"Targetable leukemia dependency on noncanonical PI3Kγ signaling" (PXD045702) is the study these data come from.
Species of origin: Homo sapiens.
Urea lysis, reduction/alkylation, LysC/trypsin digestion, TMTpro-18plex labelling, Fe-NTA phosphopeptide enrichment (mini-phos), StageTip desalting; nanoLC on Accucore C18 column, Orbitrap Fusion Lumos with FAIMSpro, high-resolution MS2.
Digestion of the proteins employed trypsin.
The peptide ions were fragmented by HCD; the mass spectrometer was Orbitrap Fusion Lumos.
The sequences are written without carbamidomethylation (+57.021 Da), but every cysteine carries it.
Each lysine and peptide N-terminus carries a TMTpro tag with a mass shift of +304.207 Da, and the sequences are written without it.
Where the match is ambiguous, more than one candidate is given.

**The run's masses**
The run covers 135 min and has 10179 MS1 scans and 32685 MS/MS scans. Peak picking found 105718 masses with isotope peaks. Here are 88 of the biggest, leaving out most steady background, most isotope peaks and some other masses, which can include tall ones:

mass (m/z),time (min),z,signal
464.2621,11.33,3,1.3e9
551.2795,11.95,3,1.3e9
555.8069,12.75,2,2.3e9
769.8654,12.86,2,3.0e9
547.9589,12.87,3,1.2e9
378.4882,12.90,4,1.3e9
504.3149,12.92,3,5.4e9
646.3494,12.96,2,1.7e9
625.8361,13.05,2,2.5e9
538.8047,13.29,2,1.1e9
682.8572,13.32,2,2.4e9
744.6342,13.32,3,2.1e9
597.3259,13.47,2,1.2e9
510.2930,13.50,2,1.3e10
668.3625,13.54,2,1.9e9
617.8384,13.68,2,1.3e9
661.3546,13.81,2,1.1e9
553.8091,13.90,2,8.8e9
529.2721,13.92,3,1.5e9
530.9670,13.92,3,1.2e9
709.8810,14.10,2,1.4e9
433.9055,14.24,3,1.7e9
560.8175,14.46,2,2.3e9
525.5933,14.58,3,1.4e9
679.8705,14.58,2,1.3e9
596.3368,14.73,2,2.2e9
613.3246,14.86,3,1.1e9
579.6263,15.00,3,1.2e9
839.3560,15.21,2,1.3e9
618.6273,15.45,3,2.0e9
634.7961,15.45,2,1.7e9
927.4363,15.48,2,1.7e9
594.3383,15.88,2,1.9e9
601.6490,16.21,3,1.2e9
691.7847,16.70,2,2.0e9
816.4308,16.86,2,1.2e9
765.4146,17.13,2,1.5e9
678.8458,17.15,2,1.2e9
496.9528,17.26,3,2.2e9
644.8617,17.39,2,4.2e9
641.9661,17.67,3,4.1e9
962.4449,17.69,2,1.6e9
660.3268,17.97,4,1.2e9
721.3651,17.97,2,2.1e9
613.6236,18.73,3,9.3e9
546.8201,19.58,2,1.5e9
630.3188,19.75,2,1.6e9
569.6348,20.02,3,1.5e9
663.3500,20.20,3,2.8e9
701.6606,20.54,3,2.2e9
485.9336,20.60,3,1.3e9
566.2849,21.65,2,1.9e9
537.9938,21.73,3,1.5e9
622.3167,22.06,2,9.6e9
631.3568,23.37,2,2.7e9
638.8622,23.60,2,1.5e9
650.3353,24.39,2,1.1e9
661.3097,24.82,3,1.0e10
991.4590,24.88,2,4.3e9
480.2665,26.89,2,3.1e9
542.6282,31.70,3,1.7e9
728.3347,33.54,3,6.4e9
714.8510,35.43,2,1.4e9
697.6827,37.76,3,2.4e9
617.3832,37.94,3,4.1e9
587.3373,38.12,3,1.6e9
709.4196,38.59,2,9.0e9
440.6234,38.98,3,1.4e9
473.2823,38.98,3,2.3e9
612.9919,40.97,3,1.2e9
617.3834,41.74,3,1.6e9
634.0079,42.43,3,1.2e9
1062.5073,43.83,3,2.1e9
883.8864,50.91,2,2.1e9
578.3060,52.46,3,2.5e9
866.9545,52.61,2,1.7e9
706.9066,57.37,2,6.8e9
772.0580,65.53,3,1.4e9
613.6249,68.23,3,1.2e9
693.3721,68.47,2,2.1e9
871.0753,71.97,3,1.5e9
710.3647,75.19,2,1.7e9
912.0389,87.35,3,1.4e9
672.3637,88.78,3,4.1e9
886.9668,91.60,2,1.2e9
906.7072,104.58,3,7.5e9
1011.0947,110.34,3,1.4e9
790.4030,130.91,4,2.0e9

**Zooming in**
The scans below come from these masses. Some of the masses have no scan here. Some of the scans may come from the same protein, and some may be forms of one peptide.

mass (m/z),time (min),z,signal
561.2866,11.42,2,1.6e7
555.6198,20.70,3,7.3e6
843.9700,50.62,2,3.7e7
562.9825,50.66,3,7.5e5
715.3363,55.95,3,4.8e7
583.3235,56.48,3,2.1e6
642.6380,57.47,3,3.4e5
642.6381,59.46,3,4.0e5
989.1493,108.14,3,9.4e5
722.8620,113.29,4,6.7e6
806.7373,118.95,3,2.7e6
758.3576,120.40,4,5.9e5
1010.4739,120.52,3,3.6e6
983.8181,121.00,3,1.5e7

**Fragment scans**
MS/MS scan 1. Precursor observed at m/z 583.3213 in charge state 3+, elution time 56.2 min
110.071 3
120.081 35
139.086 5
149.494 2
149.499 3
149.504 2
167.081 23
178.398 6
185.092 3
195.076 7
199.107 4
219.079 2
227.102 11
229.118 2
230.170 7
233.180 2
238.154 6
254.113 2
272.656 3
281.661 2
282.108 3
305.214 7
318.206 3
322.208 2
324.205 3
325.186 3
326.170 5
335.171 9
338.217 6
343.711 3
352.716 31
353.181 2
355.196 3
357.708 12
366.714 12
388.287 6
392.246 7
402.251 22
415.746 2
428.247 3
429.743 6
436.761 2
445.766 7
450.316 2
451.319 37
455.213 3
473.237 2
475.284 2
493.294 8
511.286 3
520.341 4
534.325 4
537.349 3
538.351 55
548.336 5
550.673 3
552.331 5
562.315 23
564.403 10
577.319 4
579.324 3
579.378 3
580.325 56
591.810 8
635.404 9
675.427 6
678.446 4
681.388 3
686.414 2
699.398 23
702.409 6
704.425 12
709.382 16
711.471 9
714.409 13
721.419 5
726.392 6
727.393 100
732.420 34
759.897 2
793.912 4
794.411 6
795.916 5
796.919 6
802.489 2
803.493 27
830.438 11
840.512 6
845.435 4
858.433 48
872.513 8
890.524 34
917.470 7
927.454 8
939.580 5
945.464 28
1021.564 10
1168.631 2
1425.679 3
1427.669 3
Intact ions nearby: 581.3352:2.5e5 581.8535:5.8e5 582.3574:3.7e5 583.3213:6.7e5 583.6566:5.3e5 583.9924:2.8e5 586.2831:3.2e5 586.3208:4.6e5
Fragment ions: 451.319 y_1; 538.351 y_2; 635.404 y_3; 318.206 y_3^2+; 704.425 y_4; 352.716 y_4^2+; 803.493 y_5; 402.251 y_5^2+; 890.524 y_6; 445.766 y_6^2+; 1021.564 y_7; 511.286 y_7^2+; 1168.631 y_8; 392.246 b_1; 493.294 b_2; 580.325 b_3; 727.393 b_4; 858.433 b_5; 945.464 b_6; 520.341 y_2-H2O; 686.414 y_4-H2O; 343.711 y_4-H2O^2+; 872.513 y_6-H2O; 436.761 y_6-H2O^2+; 475.284 b_2-H2O; 562.315 b_3-H2O; 709.382 b_4-H2O; 927.454 b_6-H2O; 552.331 a_3; 699.398 a_4; 830.438 a_5; 917.470 a_6; 577.319 p-H2O^3+; 139.086 int S[Dehydrated]P-CO; 167.081 int S[Dehydrated]P; 185.092 int PS; 219.079 int MS; 254.113 int S[Dehydrated]PS; 353.181 int SVS[Dehydrated]P; 120.081 F immonium; 305.214 cleaved tag
Call: STSFMSVS[Dehydrated]PSK, probability 90%

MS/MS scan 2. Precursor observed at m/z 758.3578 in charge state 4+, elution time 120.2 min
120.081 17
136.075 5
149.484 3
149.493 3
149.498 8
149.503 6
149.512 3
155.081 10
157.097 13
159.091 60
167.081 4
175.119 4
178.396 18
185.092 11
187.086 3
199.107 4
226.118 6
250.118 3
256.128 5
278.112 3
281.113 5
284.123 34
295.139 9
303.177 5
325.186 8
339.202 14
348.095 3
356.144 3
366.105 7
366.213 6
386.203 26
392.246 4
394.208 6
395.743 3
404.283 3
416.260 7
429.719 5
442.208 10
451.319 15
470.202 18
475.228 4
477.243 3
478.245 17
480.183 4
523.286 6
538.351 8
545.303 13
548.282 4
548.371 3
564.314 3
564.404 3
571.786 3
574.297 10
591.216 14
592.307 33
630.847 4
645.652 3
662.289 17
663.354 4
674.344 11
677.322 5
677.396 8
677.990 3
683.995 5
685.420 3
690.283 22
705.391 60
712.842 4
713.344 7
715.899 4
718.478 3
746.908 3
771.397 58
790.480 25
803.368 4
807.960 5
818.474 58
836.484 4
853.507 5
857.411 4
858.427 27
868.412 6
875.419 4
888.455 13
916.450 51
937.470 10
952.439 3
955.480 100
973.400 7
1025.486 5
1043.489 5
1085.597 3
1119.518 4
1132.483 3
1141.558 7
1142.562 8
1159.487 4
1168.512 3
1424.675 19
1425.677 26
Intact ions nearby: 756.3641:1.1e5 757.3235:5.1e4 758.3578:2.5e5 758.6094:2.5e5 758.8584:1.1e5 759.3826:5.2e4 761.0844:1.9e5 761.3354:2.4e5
Fragment ions: 175.119 y_1; 303.177 y_3; 416.260 y_4; 545.303 y_5; 674.344 y_6; 771.397 y_7; 386.203 y_7^2+; 858.427 y_8; 429.719 y_8^2+; 955.480 y_9; 478.245 y_9^2+; 1141.558 y_10; 1424.675 y_13; 712.842 y_13^2+; 392.246 b_1; 523.286 b_2; 690.283 b_3; 803.368 b_4; 916.450 b_5; 937.470 y_9-H2O; 592.307 b_3-H3PO4; 705.391 b_4-H3PO4; 818.474 b_5-H3PO4; 662.289 a_3; 888.455 a_5; 155.081 int PG; 157.097 int PS-CO; 167.081 int PS-H2O; 185.092 int PS; 199.107 int PT; 226.118 int PQ; 284.123 int PGE; 325.186 int PQV; 348.095 int PTS[Phospho]-H2O; 356.144 int PEE; 366.105 int PTS[Phospho]; 470.202 int PGEW; 591.216 int PTS[Phospho]PQ; 159.091 W immonium; 713.344 y_13^2+ isotope; 1142.562 y_10 isotope; 1425.677 y_13 isotope
Call: SMS[Phospho]LIPTS[Phospho]PQVPGEWPSPEELGAR picked at isotope +1, probability 90%; else SMS[Phospho]LIPT[Phospho]SPQVPGEWPSPEELGAR picked at isotope +1, probability 5%
Same sequence; the site is what is uncertain.

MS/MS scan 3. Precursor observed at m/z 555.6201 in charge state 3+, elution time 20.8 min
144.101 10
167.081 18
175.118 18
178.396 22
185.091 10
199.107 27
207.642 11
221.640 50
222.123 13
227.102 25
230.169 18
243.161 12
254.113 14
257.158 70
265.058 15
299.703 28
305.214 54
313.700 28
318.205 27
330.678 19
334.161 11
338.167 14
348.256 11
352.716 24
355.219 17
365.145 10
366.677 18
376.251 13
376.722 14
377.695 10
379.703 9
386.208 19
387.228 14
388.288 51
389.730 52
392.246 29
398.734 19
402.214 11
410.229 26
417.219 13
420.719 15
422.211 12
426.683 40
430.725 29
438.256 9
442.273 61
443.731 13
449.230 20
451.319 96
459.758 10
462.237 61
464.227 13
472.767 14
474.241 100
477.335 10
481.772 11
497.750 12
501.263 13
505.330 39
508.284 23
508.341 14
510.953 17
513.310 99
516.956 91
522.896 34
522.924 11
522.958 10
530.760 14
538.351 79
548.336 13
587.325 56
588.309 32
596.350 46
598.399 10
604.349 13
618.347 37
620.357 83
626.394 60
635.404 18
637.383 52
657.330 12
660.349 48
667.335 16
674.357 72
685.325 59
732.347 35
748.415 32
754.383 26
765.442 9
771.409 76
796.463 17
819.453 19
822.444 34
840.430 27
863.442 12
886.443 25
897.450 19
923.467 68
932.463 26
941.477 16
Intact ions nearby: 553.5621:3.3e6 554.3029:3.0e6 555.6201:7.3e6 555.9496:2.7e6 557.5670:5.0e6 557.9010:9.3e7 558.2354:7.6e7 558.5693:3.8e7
Fragment ions: 175.118 y_1; 417.219 y_4; 474.241 y_5; 587.325 y_6; 674.357 y_7; 771.409 y_8; 386.208 y_8^2+; 442.273 b_1; 221.640 b_1^2+; 513.310 b_2; 257.158 b_2^2+; 626.394 b_3; 313.700 b_3^2+; 657.330 y_7-NH3; 754.383 y_8-NH3; 377.695 y_8-NH3^2+; 840.430 y_9-H3PO4; 420.719 y_9-H3PO4^2+; 941.477 y_10-H3PO4; 355.219 b_4-H2O^2+; 796.463 b_5-H3PO4; 398.734 b_5-H3PO4^2+; 530.760 b_7-H2O^2+; 598.399 a_3; 522.958 p-H3PO4^3+; 305.214 cleaved tag
Call: HALTS[Phospho]PSLGGQGR, probability 85%; else HALT[Phospho]SPSLGGQGR, probability 10%
Same sequence; the site is what is uncertain.

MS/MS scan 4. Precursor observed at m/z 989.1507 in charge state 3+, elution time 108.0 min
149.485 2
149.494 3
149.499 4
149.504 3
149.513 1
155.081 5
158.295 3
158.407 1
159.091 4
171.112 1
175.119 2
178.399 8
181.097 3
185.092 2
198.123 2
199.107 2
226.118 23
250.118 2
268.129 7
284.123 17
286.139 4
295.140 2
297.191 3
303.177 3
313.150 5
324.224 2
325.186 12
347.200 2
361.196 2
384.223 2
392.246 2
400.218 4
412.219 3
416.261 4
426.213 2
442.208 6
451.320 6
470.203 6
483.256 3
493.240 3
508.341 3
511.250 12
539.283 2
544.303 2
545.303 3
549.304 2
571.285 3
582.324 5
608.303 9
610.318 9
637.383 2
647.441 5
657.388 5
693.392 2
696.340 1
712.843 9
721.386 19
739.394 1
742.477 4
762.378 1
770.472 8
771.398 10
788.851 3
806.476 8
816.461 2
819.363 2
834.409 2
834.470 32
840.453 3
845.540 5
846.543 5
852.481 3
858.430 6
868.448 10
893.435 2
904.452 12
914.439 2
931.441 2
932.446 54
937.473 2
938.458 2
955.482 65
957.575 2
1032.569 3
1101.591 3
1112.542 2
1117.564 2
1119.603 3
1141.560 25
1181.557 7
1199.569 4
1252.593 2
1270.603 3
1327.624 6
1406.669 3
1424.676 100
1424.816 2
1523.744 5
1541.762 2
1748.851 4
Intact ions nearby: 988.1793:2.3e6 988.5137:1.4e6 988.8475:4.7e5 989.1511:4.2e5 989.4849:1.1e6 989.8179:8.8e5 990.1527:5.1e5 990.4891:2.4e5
Fragment ions: 175.119 y_1; 303.177 y_3; 416.261 y_4; 545.303 y_5; 771.398 y_7; 858.430 y_8; 955.482 y_9; 1141.560 y_10; 571.285 y_10^2+; 1270.603 y_11; 1327.624 y_12; 1424.676 y_13; 712.843 y_13^2+; 1523.744 y_14; 762.378 y_14^2+; 1748.851 y_16; 392.246 b_1; 539.283 b_2; 819.363 b_4; 932.446 b_5; 1541.762 b_11; 937.473 y_9-H2O; 938.458 y_9-NH3; 1252.593 y_11-H2O; 1406.669 y_13-H2O; 608.303 b_3-H3PO4; 721.386 b_4-H3PO4; 834.470 b_5-H3PO4; 868.448 b_5-CH4SO; 914.439 b_5-H2O; 1032.569 b_7-H3PO4; 1112.542 b_7-H2O; 1119.603 b_8-H3PO4; 1199.569 b_8-H2O; 904.452 a_5; 155.081 int PG; 171.112 int LG; 181.097 int PT-H2O; 185.092 int SP; 198.123 int PQ-CO; 199.107 int PT; 226.118 int PQ; 268.129 int PTS-H2O; 284.123 int PGE; 286.139 int PTS; 295.140 int SPQ-H2O; 313.150 int SPQ; 325.186 int PQV; 412.219 int SPQV; 470.203 int PGEW; 511.250 int PTSPQ; 610.318 int PTSPQV; 159.091 W immonium
Call: SM[Oxidation]S[Phospho]LIPTSPQVPGEWPSPEELGAR, probability 99%

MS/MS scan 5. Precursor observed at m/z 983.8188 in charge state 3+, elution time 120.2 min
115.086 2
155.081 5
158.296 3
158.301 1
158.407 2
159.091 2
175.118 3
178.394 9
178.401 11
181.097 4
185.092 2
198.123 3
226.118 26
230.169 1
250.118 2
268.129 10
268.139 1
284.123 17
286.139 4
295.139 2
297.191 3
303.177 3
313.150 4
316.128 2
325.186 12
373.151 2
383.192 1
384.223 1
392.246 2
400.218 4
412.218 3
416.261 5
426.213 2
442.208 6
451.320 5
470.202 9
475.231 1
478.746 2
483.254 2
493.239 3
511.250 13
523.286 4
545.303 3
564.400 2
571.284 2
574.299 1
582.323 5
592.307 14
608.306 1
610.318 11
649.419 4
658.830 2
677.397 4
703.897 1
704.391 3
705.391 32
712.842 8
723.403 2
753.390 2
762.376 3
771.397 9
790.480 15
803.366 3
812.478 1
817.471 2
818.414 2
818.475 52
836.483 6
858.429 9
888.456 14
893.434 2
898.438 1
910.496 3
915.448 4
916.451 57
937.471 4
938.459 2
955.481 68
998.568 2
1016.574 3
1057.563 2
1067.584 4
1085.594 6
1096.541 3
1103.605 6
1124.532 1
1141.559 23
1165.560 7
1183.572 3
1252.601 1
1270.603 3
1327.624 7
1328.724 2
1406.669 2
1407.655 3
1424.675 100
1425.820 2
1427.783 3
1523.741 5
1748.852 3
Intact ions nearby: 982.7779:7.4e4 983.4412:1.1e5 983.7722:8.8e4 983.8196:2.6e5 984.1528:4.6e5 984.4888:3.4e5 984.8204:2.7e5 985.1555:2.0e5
Compared with scan 4, the neutral mass is about 16.00 Da lighter. Shared peaks include that scan's y_10^2+, y_11, y_12, y_13, y_13^2+, y_14, y_14^2+ and y_16. Moved by the same mass: scan 4's b_2 to 523.286, b_4 to 803.366, b_5 to 916.451.
Fragment ions: 175.118 y_1; 303.177 y_3; 416.261 y_4; 545.303 y_5; 771.397 y_7; 858.429 y_8; 955.481 y_9; 1141.559 y_10; 571.284 y_10^2+; 1270.603 y_11; 1327.624 y_12; 1424.675 y_13; 712.842 y_13^2+; 1523.741 y_14; 762.376 y_14^2+; 1748.852 y_16; 392.246 b_1; 523.286 b_2; 803.366 b_4; 916.451 b_5; 753.390 y_7-H2O; 937.471 y_9-H2O; 938.459 y_9-NH3; 1124.532 y_10-NH3; 1252.601 y_11-H2O; 1406.669 y_13-H2O; 1407.655 y_13-NH3; 592.307 b_3-H3PO4; 705.391 b_4-H3PO4; 818.475 b_5-H3PO4; 898.438 b_5-H2O; 1016.574 b_7-H3PO4; 1096.541 b_7-H2O; 1103.605 b_8-H3PO4; 1183.572 b_8-H2O; 1328.724 b_10-H3PO4; 1427.783 b_11-H3PO4; 888.456 a_5; 155.081 int PG; 185.092 int SP; 198.123 int PQ-CO; 226.118 int PQ; 268.129 int PTS-H2O; 284.123 int PGE; 286.139 int PTS; 295.139 int SPQ-H2O; 313.150 int SPQ; 316.128 int EW; 325.186 int PQV; 373.151 int GEW; 383.192 int PTSP; 412.218 int SPQV; 470.202 int PGEW; 511.250 int PTSPQ; 608.306 int PQVPGE; 610.318 int PTSPQV; 159.091 W immonium
Call: SMS[Phospho]LIPTSPQVPGEWPSPEELGAR, probability 99%

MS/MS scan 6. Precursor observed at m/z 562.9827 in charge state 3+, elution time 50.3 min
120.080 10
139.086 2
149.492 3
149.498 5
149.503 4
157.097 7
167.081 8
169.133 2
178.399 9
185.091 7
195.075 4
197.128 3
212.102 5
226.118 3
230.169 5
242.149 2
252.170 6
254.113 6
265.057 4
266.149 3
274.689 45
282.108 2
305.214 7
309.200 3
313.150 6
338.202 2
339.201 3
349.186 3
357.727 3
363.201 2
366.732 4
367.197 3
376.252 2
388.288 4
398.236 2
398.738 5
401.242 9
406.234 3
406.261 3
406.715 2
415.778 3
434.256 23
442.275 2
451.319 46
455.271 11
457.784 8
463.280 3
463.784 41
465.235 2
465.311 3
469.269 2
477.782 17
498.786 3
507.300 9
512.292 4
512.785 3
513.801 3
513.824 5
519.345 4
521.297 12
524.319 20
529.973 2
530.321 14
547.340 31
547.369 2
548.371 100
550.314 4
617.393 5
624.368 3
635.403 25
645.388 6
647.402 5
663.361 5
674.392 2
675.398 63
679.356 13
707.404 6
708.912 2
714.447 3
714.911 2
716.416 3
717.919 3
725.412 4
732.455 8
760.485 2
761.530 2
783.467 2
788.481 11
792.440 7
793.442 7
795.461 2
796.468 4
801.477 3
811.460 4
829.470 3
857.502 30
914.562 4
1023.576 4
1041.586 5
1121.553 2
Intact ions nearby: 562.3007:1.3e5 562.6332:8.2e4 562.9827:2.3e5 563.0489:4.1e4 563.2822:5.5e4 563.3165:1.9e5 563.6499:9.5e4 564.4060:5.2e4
Fragment ions: 451.319 y_1; 548.371 y_2; 274.689 y_2^2+; 635.403 y_3; 732.455 y_4; 366.732 y_4^2+; 434.256 b_1; 547.340 b_2; 675.398 b_3; 788.481 b_4; 617.393 y_3-H2O; 309.200 y_3-H2O^2+; 714.447 y_4-H2O; 357.727 y_4-H2O^2+; 801.477 y_5-H3PO4; 401.242 y_5-H3PO4^2+; 914.562 y_6-H3PO4; 457.784 y_6-H3PO4^2+; 857.502 b_5-H3PO4; 1041.586 b_7-H3PO4; 1121.553 b_7-H2O; 406.261 a_1; 519.345 a_2; 647.402 a_3; 760.485 a_4; 530.321 p-H3PO4^3+; 157.097 int PS-CO; 167.081 int PS-H2O; 185.091 int PS; 242.149 int IQ; 265.057 int S[Phospho]P; 305.214 cleaved tag
Call: EIQIS[Phospho]PSPK, probability 99%

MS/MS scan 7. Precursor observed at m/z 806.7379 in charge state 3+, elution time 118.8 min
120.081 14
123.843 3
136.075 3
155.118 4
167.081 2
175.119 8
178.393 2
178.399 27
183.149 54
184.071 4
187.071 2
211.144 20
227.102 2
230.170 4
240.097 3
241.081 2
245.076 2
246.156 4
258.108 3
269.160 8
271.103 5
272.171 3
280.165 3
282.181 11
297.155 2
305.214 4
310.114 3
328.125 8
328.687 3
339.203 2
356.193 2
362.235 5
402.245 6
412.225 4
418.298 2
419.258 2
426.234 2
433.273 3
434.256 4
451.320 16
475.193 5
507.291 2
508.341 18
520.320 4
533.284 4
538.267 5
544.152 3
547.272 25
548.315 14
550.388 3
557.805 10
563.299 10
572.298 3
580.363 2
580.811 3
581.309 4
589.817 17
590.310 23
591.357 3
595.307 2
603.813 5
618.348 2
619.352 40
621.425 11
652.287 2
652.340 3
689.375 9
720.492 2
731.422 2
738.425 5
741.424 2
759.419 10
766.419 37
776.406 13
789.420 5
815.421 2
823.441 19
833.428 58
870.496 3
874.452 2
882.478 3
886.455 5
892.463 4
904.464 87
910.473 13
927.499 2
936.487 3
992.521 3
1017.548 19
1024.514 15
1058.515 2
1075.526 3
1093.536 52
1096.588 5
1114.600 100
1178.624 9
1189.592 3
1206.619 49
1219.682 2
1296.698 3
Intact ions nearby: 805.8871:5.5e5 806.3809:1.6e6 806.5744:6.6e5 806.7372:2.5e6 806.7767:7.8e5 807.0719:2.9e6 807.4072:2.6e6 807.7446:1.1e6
Fragment ions: 175.119 y_1; 246.156 y_2; 402.245 y_4; 533.284 y_5; 590.310 y_6; 689.375 y_7; 776.406 y_8; 833.428 y_9; 904.464 y_10; 1017.548 y_11; 1114.600 y_12; 557.805 y_12^2+; 362.235 b_1; 548.315 b_2; 619.352 b_3; 766.419 b_4; 823.441 b_5; 910.473 b_6; 1024.514 b_7; 815.421 y_9-H2O; 886.455 y_10-H2O; 1096.588 y_12-H2O; 1296.698 y_14-H3PO4; 892.463 b_6-H2O; 1093.536 b_8-H3PO4; 1206.619 b_9-H3PO4; 520.320 a_2; 591.357 a_3; 738.425 a_4; 882.478 a_6; 183.149 int LP-CO; 211.144 int LP; 282.181 int PIA; 339.203 int PIAG; 426.234 int PIAGS; 120.081 F immonium; 305.214 cleaved tag
Call: GWAFGSNS[Phospho]LPIAGSVGMGVAR, probability 99%

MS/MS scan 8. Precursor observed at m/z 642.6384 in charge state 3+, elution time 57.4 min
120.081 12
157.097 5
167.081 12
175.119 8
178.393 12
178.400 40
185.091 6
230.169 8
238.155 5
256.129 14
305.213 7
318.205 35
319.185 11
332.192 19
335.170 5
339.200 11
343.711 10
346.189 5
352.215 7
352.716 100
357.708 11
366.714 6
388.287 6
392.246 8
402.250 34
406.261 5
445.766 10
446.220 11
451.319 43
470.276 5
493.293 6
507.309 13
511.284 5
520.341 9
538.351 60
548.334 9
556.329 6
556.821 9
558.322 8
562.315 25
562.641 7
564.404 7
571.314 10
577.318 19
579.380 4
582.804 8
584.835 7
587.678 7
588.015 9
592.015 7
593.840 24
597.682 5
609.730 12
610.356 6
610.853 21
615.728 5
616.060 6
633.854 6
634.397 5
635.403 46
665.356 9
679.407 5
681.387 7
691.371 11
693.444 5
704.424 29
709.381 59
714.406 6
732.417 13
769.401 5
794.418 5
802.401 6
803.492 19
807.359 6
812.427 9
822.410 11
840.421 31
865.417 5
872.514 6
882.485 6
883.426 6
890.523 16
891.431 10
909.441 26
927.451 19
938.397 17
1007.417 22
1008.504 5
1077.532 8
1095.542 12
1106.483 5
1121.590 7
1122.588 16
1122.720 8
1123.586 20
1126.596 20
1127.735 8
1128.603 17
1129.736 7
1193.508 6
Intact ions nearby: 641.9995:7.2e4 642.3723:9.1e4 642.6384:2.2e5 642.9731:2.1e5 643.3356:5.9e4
Against scan 1, this peptide measures about 177.95 Da heavier. Shared peaks include that scan's b_1, b_2, y_1, y_2, y_3 and y_3^2+.
Fragment ions: 451.319 y_1; 538.351 y_2; 635.403 y_3; 318.205 y_3^2+; 802.401 y_4; 392.246 b_1; 493.293 b_2; 807.359 b_4; 938.397 b_5; 520.341 y_2-H2O; 704.424 y_4-H3PO4; 352.716 y_4-H3PO4^2+; 803.492 y_5-H3PO4; 402.250 y_5-H3PO4^2+; 890.523 y_6-H3PO4; 445.766 y_6-H3PO4^2+; 511.284 y_7-H3PO4^2+; 562.315 b_3-H3PO4; 709.381 b_4-H3PO4; 840.421 b_5-H3PO4; 927.451 b_6-H3PO4; 1007.417 b_6-H2O; 1106.483 b_7-H2O; 157.097 int PS-CO; 167.081 int PS-H2O; 185.091 int PS; 120.081 F immonium; 305.213 cleaved tag
Call: STS[Phospho]FMSVS[Phospho]PSK, probability 98%

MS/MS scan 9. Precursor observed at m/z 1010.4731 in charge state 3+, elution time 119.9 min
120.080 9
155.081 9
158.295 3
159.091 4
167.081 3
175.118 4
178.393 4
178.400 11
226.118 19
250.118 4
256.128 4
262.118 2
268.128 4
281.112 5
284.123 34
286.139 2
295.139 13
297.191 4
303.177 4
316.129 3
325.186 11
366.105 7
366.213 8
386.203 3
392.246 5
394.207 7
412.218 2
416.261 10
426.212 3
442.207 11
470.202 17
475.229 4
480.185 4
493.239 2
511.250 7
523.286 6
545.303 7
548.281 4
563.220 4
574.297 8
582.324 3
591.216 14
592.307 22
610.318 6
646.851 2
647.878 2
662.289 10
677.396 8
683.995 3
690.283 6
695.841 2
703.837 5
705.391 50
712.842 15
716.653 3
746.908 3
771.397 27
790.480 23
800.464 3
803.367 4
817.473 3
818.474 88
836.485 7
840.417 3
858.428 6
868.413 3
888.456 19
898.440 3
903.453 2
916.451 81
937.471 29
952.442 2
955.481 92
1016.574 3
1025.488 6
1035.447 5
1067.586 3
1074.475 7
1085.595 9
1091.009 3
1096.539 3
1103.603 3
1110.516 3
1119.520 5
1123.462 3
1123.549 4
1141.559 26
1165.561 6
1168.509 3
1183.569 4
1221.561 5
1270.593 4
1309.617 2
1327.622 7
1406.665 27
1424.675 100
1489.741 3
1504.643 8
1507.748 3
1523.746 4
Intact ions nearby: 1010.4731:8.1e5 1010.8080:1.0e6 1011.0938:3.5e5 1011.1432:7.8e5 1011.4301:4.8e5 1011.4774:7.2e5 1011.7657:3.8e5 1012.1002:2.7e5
Relative to scan 5, the neutral mass is about 79.96 Da heavier. Shared peaks include that scan's y_8, y_9, y_10, y_11, y_12, y_13, y_13^2+ and y_14.
Fragment ions: 175.118 y_1; 303.177 y_3; 416.261 y_4; 545.303 y_5; 771.397 y_7; 386.203 y_7^2+; 858.428 y_8; 955.481 y_9; 1141.559 y_10; 1270.593 y_11; 1327.622 y_12; 1424.675 y_13; 712.842 y_13^2+; 1523.746 y_14; 392.246 b_1; 523.286 b_2; 690.283 b_3; 803.367 b_4; 916.451 b_5; 840.417 y_8-H2O; 937.471 y_9-H2O; 1123.549 y_10-H2O; 1309.617 y_12-H2O; 1406.665 y_13-H2O; 703.837 y_13-H2O^2+; 592.307 b_3-H3PO4; 705.391 b_4-H3PO4; 818.474 b_5-H3PO4; 898.440 b_5-H2O; 1016.574 b_7-H3PO4; 1096.539 b_7-H2O; 1183.569 b_8-H3PO4; 1507.748 b_11-H3PO4; 662.289 a_3; 888.456 a_5; 155.081 int PG; 226.118 int PQ; 284.123 int PGE; 316.129 int EW; 325.186 int PQV; 366.105 int PTS[Phospho]; 470.202 int PGEW; 591.216 int PTS[Phospho]PQ; 159.091 W immonium
Call: SMS[Phospho]LIPTS[Phospho]PQVPGEWPSPEELGAR, probability 98%

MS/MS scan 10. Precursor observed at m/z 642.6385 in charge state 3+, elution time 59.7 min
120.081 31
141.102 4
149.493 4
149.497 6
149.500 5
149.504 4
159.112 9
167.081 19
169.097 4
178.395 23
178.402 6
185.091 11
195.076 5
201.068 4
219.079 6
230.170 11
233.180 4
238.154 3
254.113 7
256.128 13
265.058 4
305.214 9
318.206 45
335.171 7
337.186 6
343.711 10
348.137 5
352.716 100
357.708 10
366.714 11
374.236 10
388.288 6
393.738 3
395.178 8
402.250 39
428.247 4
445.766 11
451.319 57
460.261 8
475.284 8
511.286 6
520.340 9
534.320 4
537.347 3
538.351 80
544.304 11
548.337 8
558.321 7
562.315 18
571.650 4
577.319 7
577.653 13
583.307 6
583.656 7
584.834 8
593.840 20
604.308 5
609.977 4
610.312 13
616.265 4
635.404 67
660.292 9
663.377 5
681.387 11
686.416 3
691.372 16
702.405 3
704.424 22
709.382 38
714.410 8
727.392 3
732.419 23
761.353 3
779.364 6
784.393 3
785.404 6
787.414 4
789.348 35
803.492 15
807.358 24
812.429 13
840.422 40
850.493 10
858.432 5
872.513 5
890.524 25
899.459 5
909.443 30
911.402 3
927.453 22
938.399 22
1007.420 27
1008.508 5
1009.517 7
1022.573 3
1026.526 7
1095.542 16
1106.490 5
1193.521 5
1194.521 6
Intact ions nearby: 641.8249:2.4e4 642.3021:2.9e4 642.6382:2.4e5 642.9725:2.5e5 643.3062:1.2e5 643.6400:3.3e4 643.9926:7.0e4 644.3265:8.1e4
Same precursor as scan 8, but 2 min later. A modification may sit on another residue here, which would move the fragments between the two sites. The peaks in common include scan 8's b_4, b_5, y_1, y_2, y_3 and y_3^2+.
Fragment ions: 451.319 y_1; 538.351 y_2; 635.404 y_3; 318.206 y_3^2+; 660.292 b_3; 807.358 b_4; 938.399 b_5; 520.340 y_2-H2O; 704.424 y_4-H3PO4; 784.393 y_4-H2O; 352.716 y_4-H3PO4^2+; 803.492 y_5-H3PO4; 402.250 y_5-H3PO4^2+; 890.524 y_6-H3PO4; 445.766 y_6-H3PO4^2+; 511.286 y_7-H3PO4^2+; 475.284 b_2-H3PO4; 562.315 b_3-H3PO4; 709.382 b_4-H3PO4; 789.348 b_4-H2O; 840.422 b_5-H3PO4; 927.453 b_6-H3PO4; 1007.420 b_6-H2O; 1026.526 b_7-H3PO4; 1106.490 b_7-H2O; 1193.521 b_8-H3PO4; 779.364 a_4; 609.977 p-H3PO4^3+; 167.081 int PS-H2O; 185.091 int PS; 201.068 int MS-H2O; 219.079 int MS; 265.058 int S[Phospho]P; 120.081 F immonium; 305.214 cleaved tag; 1194.521 b_8-H3PO4 isotope
Call: S[Phospho]TSFMSVS[Phospho]PSK, probability 75%; else ST[Phospho]SFMSVS[Phospho]PSK, probability 20%
Same sequence; the site is what is uncertain.

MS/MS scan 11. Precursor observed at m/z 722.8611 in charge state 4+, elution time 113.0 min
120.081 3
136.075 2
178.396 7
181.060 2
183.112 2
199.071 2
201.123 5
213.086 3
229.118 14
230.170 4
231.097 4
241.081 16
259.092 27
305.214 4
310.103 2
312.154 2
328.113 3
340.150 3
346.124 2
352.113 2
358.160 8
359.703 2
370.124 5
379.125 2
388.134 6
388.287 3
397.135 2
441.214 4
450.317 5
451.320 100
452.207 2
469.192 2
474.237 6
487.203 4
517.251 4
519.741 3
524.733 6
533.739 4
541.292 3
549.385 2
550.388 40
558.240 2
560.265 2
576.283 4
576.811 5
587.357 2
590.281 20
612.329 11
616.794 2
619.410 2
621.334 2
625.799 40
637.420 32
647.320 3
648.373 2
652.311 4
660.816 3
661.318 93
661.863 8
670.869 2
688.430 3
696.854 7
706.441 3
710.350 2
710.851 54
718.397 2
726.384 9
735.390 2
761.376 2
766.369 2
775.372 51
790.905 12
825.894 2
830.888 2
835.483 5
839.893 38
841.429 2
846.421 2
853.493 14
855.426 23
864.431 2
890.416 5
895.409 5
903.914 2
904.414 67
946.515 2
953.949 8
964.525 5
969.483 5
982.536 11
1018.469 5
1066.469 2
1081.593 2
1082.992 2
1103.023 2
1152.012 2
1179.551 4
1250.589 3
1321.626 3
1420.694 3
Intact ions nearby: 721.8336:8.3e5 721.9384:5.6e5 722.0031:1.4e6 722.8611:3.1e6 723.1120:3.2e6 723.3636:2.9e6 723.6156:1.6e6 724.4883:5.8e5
Fragment ions: 451.320 y_1; 550.388 y_2; 637.420 y_3; 853.493 y_5; 982.536 y_6; 452.207 b_5^2+; 1066.469 b_6; 533.739 b_6^2+; 1179.551 b_7; 590.281 b_7^2+; 1250.589 b_8; 625.799 b_8^2+; 1321.626 b_9; 661.318 b_9^2+; 1420.694 b_10; 710.851 b_10^2+; 775.372 b_11^2+; 839.893 b_12^2+; 904.414 b_13^2+; 953.949 b_14^2+; 1018.469 b_15^2+; 1082.992 b_16^2+; 619.410 y_3-H2O; 706.441 y_4-H2O; 835.483 y_5-H2O; 964.525 y_6-H2O; 587.357 b_3-H3PO4; 718.397 b_4-H3PO4; 359.703 b_4-H3PO4^2+; 524.733 b_6-H2O^2+; 541.292 b_7-H3PO4^2+; 576.811 b_8-H3PO4^2+; 616.794 b_8-H2O^2+; 612.329 b_9-H3PO4^2+; 652.311 b_9-H2O^2+; 661.863 b_10-H3PO4^2+; 726.384 b_11-H3PO4^2+; 766.369 b_11-H2O^2+; 790.905 b_12-H3PO4^2+; 830.888 b_12-H2O^2+; 895.409 b_13-H2O^2+; 969.483 b_15-H3PO4^2+; 201.123 int VE-CO; 229.118 int VE; 231.097 int EE-CO; 241.081 int EE-H2O; 259.092 int EE; 328.113 int EES-H2O; 340.150 int VEE-H2O; 346.124 int EES; 358.160 int VEE; 370.124 int EEE-H2O; 388.134 int EEE; 487.203 int VEEE; 136.075 Y immonium; 305.214 cleaved tag
Call: RGS[Phospho]MSYLAAVEEEVEESSVK, probability 70%; else RGSMS[Phospho]YLAAVEEEVEESSVK, probability 25%
Same sequence; the site is what is uncertain.

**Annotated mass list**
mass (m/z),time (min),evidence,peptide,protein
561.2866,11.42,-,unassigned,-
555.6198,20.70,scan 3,HALTS[Phospho]PSLGGQGR (site uncertain),SAMD4B
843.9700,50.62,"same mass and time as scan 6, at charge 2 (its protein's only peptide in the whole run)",EIQIS[Phospho]PSPK,FCHSD2 (rests on one peptide)
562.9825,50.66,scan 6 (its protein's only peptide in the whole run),EIQIS[Phospho]PSPK,FCHSD2 (rests on one peptide)
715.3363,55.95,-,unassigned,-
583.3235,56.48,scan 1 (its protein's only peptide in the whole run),STSFMSVS[Dehydrated]PSK,DEPTOR (rests on one peptide)
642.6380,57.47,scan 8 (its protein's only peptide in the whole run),STS[Phospho]FMSVS[Phospho]PSK,DEPTOR (rests on one peptide)
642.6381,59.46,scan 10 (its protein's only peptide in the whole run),S[Phospho]TSFMSVS[Phospho]PSK (site uncertain),DEPTOR (rests on one peptide)
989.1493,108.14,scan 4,SM[Oxidation]S[Phospho]LIPTSPQVPGEWPSPEELGAR,SAMD4B
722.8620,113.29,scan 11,RGS[Phospho]MSYLAAVEEEVEESSVK (site uncertain),SYNE2
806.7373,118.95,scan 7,GWAFGSNS[Phospho]LPIAGSVGMGVAR,SAMD4B
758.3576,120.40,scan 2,SMS[Phospho]LIPTS[Phospho]PQVPGEWPSPEELGAR picked at isotope +1 (site uncertain),SAMD4B
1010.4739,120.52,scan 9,SMS[Phospho]LIPTS[Phospho]PQVPGEWPSPEELGAR,SAMD4B
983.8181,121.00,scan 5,SMS[Phospho]LIPTSPQVPGEWPSPEELGAR,SAMD4B

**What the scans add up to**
- Scans 2, 3, 4, 5, 7 and 9: 3 peptides of Protein Smaug homolog 2 (SAMD4B, Q5PRF9). These scans cover residues 236-259, 550-570 and 603-615 of its 694 residues.